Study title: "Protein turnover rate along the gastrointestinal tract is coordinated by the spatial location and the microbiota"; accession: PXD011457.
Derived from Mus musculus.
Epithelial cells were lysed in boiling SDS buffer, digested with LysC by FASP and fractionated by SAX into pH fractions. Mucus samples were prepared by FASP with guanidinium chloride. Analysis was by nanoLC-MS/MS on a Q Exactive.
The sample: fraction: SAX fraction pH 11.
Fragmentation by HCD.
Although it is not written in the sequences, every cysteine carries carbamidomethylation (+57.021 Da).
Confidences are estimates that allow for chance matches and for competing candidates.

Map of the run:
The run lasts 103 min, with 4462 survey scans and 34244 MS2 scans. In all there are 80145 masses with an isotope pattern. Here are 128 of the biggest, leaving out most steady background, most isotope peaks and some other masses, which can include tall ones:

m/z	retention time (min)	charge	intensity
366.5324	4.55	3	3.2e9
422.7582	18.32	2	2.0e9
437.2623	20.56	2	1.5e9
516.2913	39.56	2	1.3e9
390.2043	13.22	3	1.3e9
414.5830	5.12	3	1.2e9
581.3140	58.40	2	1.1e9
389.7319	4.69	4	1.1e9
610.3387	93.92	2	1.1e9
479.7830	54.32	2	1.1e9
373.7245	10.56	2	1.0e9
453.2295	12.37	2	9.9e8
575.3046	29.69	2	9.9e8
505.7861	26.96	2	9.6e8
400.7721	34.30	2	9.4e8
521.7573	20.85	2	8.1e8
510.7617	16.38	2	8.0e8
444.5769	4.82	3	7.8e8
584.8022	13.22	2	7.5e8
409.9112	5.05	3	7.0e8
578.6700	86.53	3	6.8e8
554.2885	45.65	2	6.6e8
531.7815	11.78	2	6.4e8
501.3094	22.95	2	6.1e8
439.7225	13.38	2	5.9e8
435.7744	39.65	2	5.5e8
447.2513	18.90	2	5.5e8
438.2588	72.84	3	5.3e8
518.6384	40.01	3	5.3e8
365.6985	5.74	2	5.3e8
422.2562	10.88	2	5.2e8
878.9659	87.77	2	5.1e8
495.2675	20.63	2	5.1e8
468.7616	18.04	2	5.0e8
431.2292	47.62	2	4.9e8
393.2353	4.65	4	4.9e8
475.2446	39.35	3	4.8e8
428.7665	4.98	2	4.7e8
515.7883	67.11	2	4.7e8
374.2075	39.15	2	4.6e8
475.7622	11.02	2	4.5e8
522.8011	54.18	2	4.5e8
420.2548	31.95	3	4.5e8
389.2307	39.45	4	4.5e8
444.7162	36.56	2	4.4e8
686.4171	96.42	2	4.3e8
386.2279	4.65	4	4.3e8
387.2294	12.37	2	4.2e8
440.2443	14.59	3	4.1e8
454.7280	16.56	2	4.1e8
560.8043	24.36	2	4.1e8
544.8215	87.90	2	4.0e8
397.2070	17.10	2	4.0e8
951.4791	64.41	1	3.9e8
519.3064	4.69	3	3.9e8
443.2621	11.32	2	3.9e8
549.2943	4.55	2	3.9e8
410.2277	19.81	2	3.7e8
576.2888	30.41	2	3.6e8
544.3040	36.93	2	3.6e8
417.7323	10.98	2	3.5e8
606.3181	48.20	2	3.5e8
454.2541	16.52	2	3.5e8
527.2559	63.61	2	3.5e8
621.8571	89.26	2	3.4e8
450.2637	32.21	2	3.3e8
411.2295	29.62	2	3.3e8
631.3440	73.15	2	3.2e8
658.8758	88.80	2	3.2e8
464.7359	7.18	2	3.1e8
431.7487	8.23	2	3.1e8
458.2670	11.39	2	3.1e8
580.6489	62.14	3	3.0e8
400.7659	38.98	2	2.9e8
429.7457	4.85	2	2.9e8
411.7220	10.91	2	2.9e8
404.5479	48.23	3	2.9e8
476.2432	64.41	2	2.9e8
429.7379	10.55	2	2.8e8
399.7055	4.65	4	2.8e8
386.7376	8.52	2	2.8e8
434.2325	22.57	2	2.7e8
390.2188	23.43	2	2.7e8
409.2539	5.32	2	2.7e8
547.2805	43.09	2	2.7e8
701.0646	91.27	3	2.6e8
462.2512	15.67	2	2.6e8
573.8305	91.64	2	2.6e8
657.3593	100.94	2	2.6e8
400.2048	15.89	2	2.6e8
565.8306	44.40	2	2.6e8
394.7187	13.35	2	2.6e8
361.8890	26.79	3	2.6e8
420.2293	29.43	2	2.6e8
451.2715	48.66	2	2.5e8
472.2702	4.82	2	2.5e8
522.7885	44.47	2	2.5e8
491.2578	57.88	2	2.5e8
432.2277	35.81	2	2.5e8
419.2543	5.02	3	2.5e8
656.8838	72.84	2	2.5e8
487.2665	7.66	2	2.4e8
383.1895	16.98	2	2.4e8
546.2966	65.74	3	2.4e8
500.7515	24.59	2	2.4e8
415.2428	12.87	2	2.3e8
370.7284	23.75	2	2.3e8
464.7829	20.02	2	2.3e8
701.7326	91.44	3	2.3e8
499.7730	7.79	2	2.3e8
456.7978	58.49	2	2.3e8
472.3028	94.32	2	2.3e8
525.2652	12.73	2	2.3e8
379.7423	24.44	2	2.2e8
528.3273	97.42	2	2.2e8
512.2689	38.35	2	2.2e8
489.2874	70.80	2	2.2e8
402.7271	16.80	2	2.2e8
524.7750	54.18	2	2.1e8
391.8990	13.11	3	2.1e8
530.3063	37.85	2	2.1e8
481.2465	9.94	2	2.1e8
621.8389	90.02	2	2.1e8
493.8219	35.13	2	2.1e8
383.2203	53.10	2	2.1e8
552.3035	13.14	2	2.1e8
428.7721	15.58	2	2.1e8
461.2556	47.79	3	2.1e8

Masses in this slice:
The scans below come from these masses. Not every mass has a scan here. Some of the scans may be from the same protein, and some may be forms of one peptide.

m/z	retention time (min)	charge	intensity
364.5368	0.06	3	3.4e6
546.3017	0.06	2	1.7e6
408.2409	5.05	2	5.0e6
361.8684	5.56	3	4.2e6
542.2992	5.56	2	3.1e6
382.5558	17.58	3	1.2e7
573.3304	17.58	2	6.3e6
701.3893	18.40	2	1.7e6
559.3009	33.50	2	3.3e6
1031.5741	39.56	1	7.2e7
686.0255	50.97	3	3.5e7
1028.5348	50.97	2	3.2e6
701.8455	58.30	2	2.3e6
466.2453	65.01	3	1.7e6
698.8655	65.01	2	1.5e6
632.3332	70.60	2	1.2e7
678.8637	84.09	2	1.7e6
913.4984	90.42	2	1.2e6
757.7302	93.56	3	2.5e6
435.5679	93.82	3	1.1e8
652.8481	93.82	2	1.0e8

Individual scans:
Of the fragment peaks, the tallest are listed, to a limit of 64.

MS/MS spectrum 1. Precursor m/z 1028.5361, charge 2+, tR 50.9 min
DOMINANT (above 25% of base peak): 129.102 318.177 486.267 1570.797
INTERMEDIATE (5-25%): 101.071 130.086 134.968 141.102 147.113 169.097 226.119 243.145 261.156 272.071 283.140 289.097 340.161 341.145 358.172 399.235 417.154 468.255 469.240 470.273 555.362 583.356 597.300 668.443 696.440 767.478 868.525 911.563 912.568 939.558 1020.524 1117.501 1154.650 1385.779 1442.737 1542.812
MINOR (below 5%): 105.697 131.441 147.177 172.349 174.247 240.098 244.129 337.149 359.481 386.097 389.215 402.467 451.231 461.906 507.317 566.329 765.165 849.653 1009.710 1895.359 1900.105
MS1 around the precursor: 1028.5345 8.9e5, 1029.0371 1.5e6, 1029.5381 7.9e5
ID: LERALLATASQCQQPAGNK
Confidence: firm, 99%
Other candidates: nothing close
Fragment assignments: Q immonium = 101.071, y1-H2O = 129.102, y1-NH3 = 130.086, PA-CO internal = 141.102, y1 = 147.113, PA internal = 169.097, QP internal = 226.119, y2-H2O = 243.145, y2-NH3 = 244.129, y2 = 261.156, QC internal = 289.097, y3 = 318.177, PAGN internal = 340.161, y4 = 389.215, b3 = 399.235, QCQ internal = 417.154, y5-NH3 = 469.240, b4 = 470.273, y5 = 486.267, a5 = 555.362, b5-NH3 = 566.329, b5 = 583.356, y6-NH3 = 597.300, a6 = 668.443, b6 = 696.440, b7 = 767.478, b8 = 868.525, a9 = 911.563, b9 = 939.558, y10 = 1117.501, b11 = 1154.650, b13 = 1442.737, a14 = 1542.812, b14 = 1570.797

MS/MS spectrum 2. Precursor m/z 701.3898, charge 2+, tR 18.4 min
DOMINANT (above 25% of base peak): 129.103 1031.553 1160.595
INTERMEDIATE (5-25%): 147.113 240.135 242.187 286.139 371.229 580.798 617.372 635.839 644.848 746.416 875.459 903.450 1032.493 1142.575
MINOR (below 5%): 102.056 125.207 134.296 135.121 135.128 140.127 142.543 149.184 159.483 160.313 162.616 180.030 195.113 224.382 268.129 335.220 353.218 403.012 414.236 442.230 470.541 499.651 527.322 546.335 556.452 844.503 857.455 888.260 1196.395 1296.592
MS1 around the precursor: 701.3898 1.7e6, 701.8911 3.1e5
ID: IKEGVEEAARTAK
Confidence: firm, 99%
Other candidates: nothing close
Fragment assignments: E immonium = 102.056, y1-H2O = 129.103, y1 = 147.113, b2 = 242.187, EGV-H2O internal = 268.129, EGV internal = 286.139, b3-H2O = 353.218, b3 = 371.229, KEGV internal = 414.236, b5 = 527.322, y5 = 546.335, y11(2+) = 580.798, y6 = 617.372, y12-H2O(2+) = 635.839, y12(2+) = 644.848, y7 = 746.416, y8-H2O = 857.455, y8 = 875.459, y10 = 1031.553, y11-H2O = 1142.575, y11 = 1160.595

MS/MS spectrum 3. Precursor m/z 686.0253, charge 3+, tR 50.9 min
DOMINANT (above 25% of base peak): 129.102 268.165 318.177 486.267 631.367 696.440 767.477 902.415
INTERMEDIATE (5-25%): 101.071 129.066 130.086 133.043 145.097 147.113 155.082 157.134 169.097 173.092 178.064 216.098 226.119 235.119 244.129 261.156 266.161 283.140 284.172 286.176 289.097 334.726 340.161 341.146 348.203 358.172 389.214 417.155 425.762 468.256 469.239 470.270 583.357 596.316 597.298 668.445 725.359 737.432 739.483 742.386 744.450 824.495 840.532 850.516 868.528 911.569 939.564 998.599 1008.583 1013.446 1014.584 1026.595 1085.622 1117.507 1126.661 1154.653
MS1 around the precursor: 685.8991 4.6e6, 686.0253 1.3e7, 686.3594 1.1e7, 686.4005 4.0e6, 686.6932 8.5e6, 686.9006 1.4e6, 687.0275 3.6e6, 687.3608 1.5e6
Same neutral mass as scan 1, at another charge and at about the same time. Recurring here: scan 1's b9, b11, y1, y2, y3, y4, y5 and y10.
ID: LERALLATASQCQQPAGNK
Confidence: firm, 99%
Other candidates: nothing close
Fragment assignments: Q immonium = 101.071, AG internal = 129.066, y1-H2O = 129.102, y1-NH3 = 130.086, C(cam) immonium = 133.043, AT-CO internal = 145.097, y1 = 147.113, AT-H2O internal = 155.082, PA internal = 169.097, AT internal = 173.092, SQ internal = 216.098, QP internal = 226.119, y2-NH3 = 244.129, y2 = 261.156, LAT-H2O internal = 268.165, LAT internal = 286.176, QC internal = 289.097, y3 = 318.177, PAGN internal = 340.161, y4 = 389.214, QCQ internal = 417.155, b8-H2O(2+) = 425.762, y5-NH3 = 469.239, b4 = 470.270, y5 = 486.267, b5 = 583.357, y6-NH3 = 597.298, a6 = 668.445, b6 = 696.440, y7-NH3 = 725.359, a7 = 739.483, y7 = 742.386, b7 = 767.477, a8 = 840.532, b8-H2O = 850.516, b8 = 868.528, y8 = 902.415, a9 = 911.569, b9 = 939.564, a10 = 998.599, b10-H2O = 1008.583, y9-NH3 = 1013.446, b10 = 1026.595, y10 = 1117.507, a11 = 1126.661, b11 = 1154.653

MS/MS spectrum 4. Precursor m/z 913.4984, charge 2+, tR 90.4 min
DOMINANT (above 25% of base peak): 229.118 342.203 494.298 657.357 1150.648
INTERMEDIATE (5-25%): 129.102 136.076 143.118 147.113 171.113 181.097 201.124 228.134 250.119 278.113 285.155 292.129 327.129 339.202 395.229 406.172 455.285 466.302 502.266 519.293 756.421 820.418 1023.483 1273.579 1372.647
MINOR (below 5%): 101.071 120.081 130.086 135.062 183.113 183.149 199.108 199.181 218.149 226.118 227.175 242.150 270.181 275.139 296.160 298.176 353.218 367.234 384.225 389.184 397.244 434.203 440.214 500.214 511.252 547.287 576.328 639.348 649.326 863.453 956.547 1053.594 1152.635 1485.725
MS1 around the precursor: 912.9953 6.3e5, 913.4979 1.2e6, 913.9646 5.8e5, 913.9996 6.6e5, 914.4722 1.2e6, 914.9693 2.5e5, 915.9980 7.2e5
ID: unknown

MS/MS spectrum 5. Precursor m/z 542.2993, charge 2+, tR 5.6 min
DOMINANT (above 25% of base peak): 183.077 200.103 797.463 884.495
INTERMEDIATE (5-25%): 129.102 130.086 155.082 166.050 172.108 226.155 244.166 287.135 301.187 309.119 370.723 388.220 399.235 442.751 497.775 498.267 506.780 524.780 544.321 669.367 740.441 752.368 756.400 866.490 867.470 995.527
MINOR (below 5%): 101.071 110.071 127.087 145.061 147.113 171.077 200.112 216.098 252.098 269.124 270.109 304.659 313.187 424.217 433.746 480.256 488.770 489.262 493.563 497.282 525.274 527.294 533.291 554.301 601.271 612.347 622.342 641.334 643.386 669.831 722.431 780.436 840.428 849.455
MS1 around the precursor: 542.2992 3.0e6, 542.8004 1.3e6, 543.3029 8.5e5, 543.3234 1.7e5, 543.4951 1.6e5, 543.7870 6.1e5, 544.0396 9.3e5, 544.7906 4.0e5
ID: AQSGPVRSGPK
Confidence: firm, 99%
Other candidates: nothing close
Fragment assignments: Q immonium = 101.071, GP-CO internal = 127.087, y1-H2O = 129.102, y1-NH3 = 130.086, SG internal = 145.061, y1 = 147.113, GP internal = 155.082, a2 = 172.108, b2-NH3 = 183.077, b2 = 200.103, QS internal = 216.098, y2-H2O = 226.155, y2 = 244.166, b3-H2O = 269.124, b3-NH3 = 270.109, b3 = 287.135, y3 = 301.187, y7(2+) = 370.723, y4 = 388.220, y8(2+) = 399.235, y9-H2O(2+) = 433.746, y9(2+) = 442.751, PVRSG internal = 497.282, y10-H2O(2+) = 497.775, y10-NH3(2+) = 498.267, y10(2+) = 506.780, y5-NH3 = 527.294, parent-H2O(2+) = 533.291, y5 = 544.321, y6 = 643.386, y7-H2O = 722.431, y7 = 740.441, y8-NH3 = 780.436, y8 = 797.463, b9 = 840.428, y9-H2O = 866.490, y9-NH3 = 867.470, y9 = 884.495, y10-NH3 = 995.527

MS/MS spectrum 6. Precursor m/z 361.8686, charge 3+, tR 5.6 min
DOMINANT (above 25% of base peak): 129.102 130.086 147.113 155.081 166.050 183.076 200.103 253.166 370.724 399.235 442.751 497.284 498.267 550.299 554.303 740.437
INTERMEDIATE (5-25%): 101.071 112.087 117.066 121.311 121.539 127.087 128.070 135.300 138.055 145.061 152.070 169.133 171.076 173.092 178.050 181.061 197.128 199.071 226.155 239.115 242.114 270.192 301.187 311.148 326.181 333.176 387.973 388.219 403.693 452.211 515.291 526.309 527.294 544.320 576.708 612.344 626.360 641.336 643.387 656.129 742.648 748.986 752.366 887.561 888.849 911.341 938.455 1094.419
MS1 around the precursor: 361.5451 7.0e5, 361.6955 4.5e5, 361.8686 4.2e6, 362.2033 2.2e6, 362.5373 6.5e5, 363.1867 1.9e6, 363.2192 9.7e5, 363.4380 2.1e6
Same neutral mass as scan 5, at another charge and at about the same time. The peaks in common include that scan's y3, y4, y5, y6, y7, y7(2+), y8(2+) and y9(2+).
ID: AQSGPVRSGPK
Confidence: firm, 99%
Other candidates: nothing close
Fragment assignments: Q immonium = 101.071, R-NH3 immonium = 112.087, y1-H2O = 129.102, y1-NH3 = 130.086, y1 = 147.113, b2-NH3 = 183.076, b2 = 200.103, y2-H2O = 226.155, SGP internal = 242.114, y3 = 301.187, y7(2+) = 370.724, y4 = 388.219, y8(2+) = 399.235, y9(2+) = 442.751, PVRSG internal = 497.284, y10-NH3(2+) = 498.267, y5-H2O = 526.309, y5-NH3 = 527.294, y5 = 544.320, y6-NH3 = 626.360, y6 = 643.387, y7 = 740.437

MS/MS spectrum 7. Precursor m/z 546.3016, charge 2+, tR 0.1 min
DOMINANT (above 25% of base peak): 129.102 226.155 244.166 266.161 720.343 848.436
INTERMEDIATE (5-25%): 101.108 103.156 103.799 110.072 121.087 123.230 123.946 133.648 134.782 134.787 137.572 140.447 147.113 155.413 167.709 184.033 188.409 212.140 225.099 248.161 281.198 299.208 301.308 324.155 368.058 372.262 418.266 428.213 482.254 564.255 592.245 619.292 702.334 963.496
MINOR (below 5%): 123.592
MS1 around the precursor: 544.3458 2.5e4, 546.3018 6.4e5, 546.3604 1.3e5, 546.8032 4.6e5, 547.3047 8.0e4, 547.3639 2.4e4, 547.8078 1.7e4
ID: KTESHHKPK
Confidence: firm, 99%
Other candidates: nothing close
Fragment assignments: a1 = 101.108, H immonium = 110.072, y1-H2O = 129.102, y1 = 147.113, b2-H2O = 212.140, SH internal = 225.099, y2-H2O = 226.155, y2 = 244.166, HK internal = 266.161, y3 = 372.262, b4-H2O = 428.213, y8(2+) = 482.254, b6-H2O = 702.334, b6 = 720.343, b7 = 848.436, y8 = 963.496

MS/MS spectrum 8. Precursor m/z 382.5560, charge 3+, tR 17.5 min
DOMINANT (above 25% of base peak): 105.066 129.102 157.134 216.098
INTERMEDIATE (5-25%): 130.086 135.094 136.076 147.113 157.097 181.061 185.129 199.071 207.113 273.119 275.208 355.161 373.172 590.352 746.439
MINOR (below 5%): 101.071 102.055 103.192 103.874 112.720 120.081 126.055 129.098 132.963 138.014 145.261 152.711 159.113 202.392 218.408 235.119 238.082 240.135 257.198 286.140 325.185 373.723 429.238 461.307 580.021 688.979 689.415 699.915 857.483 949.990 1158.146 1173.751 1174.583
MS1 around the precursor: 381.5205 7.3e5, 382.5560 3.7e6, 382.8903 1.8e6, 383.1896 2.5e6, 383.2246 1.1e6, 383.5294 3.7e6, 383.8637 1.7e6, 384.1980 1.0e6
ID: AISQGVESVKK
Confidence: firm, 99%
Other candidates: nothing close
Fragment assignments: Q immonium = 101.071, E immonium = 102.055, y1-H2O = 129.102, y1-NH3 = 130.086, y1 = 147.113, GV internal = 157.097, a2 = 157.134, b2 = 185.129, SQ internal = 216.098, y2-H2O = 257.198, SQG internal = 273.119, y2 = 275.208, GVE internal = 286.140, GVES internal = 373.172, y7(2+) = 373.723, y8-NH3(2+) = 429.238, y4 = 461.307, y5 = 590.352, y6 = 689.415, y7 = 746.439, y8-NH3 = 857.483

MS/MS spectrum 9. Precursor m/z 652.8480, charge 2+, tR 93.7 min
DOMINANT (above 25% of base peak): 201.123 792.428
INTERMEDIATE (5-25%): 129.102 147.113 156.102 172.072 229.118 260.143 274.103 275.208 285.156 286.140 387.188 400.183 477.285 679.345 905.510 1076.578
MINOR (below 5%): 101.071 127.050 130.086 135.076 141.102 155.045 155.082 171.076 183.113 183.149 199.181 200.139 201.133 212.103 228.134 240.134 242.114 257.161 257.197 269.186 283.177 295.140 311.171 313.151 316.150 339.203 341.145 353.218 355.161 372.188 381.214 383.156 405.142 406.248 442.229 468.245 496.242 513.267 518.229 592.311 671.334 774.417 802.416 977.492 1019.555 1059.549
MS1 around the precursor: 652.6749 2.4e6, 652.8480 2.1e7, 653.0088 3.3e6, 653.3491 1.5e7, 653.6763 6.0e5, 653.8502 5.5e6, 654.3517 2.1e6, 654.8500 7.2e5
ID: DIGNIISDAMKK
Confidence: firm, 99%
Other candidates: nothing close
Fragment assignments: y1-H2O = 129.102, y1-NH3 = 130.086, y1 = 147.113, GN internal = 172.072, NI-CO internal = 200.139, a2 = 201.123, NI internal = 228.134, b2 = 229.118, y2-H2O = 257.197, MK internal = 260.143, SDA internal = 274.103, y2 = 275.208, IGN internal = 285.156, b3 = 286.140, ISD internal = 316.150, a4 = 372.188, b4-NH3 = 383.156, ISDA internal = 387.188, b4 = 400.183, SDAM internal = 405.142, y3 = 406.248, y4 = 477.285, b5-NH3 = 496.242, b5 = 513.267, y5 = 592.311, y6 = 679.345, y7-H2O = 774.417, y7 = 792.428, y8 = 905.510, y9 = 1019.555, y10-NH3 = 1059.549, y10 = 1076.578

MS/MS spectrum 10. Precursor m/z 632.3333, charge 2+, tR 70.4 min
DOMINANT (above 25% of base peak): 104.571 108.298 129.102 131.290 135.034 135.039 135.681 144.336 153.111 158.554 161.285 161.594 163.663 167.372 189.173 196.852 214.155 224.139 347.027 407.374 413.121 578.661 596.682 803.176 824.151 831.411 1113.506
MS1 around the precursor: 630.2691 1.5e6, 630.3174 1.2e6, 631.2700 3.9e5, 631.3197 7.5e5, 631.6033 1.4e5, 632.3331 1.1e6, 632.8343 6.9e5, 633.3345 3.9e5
ID: unidentified

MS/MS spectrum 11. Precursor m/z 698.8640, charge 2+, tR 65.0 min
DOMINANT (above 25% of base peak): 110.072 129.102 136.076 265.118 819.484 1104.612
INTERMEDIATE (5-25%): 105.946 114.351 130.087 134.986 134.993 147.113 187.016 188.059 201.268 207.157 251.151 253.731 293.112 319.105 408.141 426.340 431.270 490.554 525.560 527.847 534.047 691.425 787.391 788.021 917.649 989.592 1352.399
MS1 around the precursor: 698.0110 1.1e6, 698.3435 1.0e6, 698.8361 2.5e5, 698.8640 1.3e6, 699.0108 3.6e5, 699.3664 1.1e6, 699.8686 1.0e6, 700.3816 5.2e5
ID: YEDAVQFIRQK
Confidence: firm, 99%
Other candidates: nothing close
Fragment assignments: y1-H2O = 129.102, y1-NH3 = 130.087, Y immonium = 136.076, y1 = 147.113, a2 = 265.118, b2 = 293.112, b3 = 408.141, y3 = 431.270, y5 = 691.425, y6 = 819.484, y8 = 989.592, y9 = 1104.612

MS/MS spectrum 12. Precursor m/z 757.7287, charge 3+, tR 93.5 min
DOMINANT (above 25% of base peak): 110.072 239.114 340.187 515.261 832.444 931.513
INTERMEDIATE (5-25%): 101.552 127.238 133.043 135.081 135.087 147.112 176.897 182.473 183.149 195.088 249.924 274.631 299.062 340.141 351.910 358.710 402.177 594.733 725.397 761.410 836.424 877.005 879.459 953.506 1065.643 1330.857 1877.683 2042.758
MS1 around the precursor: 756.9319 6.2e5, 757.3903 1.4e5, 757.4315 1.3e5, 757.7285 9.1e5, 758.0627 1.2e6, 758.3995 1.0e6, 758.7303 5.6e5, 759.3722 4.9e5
ID: HTYLPLEVCNIVAGQRCIK
Confidence: firm, 99%
Other candidates: nothing close
Fragment assignments: H immonium = 110.072, C(cam) immonium = 133.043, y1 = 147.112, b2 = 239.114, PLE internal = 340.187, b3 = 402.177, b4 = 515.261, b6 = 725.397, y6 = 761.410, y7 = 832.444, b7-H2O = 836.424, y8 = 931.513, b8 = 953.506

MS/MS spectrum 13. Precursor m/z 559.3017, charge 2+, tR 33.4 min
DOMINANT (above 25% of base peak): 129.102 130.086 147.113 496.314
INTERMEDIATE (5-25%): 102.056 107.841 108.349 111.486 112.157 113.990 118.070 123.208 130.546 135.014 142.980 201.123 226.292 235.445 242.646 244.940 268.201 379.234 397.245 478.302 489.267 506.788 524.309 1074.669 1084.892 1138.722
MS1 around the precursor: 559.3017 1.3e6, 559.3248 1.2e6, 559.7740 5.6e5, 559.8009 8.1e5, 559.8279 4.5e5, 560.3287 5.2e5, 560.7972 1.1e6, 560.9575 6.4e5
ID: no confident match

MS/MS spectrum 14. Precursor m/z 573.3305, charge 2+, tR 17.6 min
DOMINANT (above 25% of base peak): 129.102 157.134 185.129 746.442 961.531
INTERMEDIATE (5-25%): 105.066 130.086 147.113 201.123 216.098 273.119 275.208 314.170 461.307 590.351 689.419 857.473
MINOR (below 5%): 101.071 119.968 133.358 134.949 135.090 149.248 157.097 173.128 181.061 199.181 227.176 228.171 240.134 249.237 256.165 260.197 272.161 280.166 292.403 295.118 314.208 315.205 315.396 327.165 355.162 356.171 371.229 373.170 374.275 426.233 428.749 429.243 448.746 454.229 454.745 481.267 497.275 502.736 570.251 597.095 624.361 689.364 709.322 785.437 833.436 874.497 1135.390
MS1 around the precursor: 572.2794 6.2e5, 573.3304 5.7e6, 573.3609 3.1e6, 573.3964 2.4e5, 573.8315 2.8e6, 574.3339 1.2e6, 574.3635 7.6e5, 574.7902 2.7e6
Same neutral mass as scan 8, in a different charge state and at about the same time. The peaks in common include that scan's b2, y1, y2, y4, y5, y6 and y7.
ID: AISQGVESVKK
Confidence: firm, 99%
Other candidates: nothing close
Fragment assignments: Q immonium = 101.071, y1-H2O = 129.102, y1-NH3 = 130.086, y1 = 147.113, GV internal = 157.097, a2 = 157.134, IS-CO internal = 173.128, b2 = 185.129, IS internal = 201.123, SQ internal = 216.098, VK internal = 228.171, b3 = 272.161, SQG internal = 273.119, y2 = 275.208, SVK internal = 315.205, GVES internal = 373.170, y3 = 374.275, y8-H2O(2+) = 428.749, y8-NH3(2+) = 429.243, y4 = 461.307, y9(2+) = 481.267, y5 = 590.351, y6 = 689.419, y7 = 746.442, y8-NH3 = 857.473, y8 = 874.497, y9 = 961.531

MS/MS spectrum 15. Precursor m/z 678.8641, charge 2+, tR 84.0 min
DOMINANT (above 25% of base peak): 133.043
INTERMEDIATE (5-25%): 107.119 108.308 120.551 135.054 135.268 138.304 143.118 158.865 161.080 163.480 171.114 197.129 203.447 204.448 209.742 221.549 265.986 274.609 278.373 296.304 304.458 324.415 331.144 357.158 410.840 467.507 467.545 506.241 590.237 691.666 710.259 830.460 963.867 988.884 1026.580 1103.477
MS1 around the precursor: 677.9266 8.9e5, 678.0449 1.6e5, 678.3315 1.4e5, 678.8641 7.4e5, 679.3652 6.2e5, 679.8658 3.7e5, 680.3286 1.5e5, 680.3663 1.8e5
ID: VACPVIEVINDK
Confidence: good, 90%
Other candidates: nothing close
Fragment assignments: C(cam) immonium = 133.043, a2 = 143.118, b2 = 171.114, b3 = 331.144, y7 = 830.460, y9 = 1026.580

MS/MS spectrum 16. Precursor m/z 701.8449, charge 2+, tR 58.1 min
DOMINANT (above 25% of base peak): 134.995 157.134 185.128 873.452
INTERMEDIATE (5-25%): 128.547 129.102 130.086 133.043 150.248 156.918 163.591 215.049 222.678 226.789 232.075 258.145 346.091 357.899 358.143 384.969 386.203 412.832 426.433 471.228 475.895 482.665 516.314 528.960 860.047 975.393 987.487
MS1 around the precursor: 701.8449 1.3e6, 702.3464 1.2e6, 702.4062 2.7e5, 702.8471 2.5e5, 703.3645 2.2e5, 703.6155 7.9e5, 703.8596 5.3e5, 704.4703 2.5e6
ID: LAACNPMELQQK
Confidence: good, 90%
Other candidates: nothing close
Fragment assignments: y1-H2O = 129.102, y1-NH3 = 130.086, C(cam) immonium = 133.043, a2 = 157.134, b2 = 185.128, AC internal = 232.075, y2-NH3 = 258.145, PME internal = 358.143, y3-NH3 = 386.203, PMEL internal = 471.228, y4 = 516.314, y7 = 873.452, y8 = 987.487

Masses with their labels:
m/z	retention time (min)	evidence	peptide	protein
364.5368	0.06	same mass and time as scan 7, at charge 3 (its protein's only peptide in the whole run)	KTESHHKPK	Hist1h2af (rests on one peptide)
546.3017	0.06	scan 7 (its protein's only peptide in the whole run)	KTESHHKPK	Hist1h2af (rests on one peptide)
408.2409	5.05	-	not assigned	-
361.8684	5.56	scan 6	AQSGPVRSGPK	Cap1
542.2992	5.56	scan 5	AQSGPVRSGPK	Cap1
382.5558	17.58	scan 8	AISQGVESVKK	Timm44
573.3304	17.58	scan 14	AISQGVESVKK	Timm44
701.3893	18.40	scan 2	IKEGVEEAARTAK	Timm44
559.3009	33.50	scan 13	not assigned	-
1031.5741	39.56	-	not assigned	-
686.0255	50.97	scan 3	LERALLATASQCQQPAGNK	Cap1
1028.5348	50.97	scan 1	LERALLATASQCQQPAGNK	Cap1
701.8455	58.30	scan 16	LAACNPMELQQK	Galnt5
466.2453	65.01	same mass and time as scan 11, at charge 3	YEDAVQFIRQK	Ptp4a1 (or a close relative)
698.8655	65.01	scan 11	YEDAVQFIRQK	Ptp4a1 (or a close relative)
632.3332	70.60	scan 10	not assigned	-
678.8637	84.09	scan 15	VACPVIEVINDK	Galnt5
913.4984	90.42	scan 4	not assigned	-
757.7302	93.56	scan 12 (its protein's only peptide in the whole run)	HTYLPLEVCNIVAGQRCIK	Ago2 (or a close relative) (rests on one peptide)
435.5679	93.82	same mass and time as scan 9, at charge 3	DIGNIISDAMKK	Hspd1
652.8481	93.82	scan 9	DIGNIISDAMKK	Hspd1

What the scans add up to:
- Scans 1, 3, 5 and 6: 2 peptides of Adenylyl cyclase-associated protein 1 (Cap1, P40124). These scans cover residues 81-99 and 287-297 of its 474 residues.
- Scans 2, 8 and 14: 2 peptides of Mitochondrial import inner membrane translocase subunit TIM44 (Timm44, O35857). These scans cover residues 145-157 and 178-188 of its 452 residues.
- Scans 15 and 16: 2 peptides of Polypeptide N-acetylgalactosaminyltransferase 5 (Galnt5, Q8C102). These scans cover residues 602-613 and 910-921 of its 930 residues.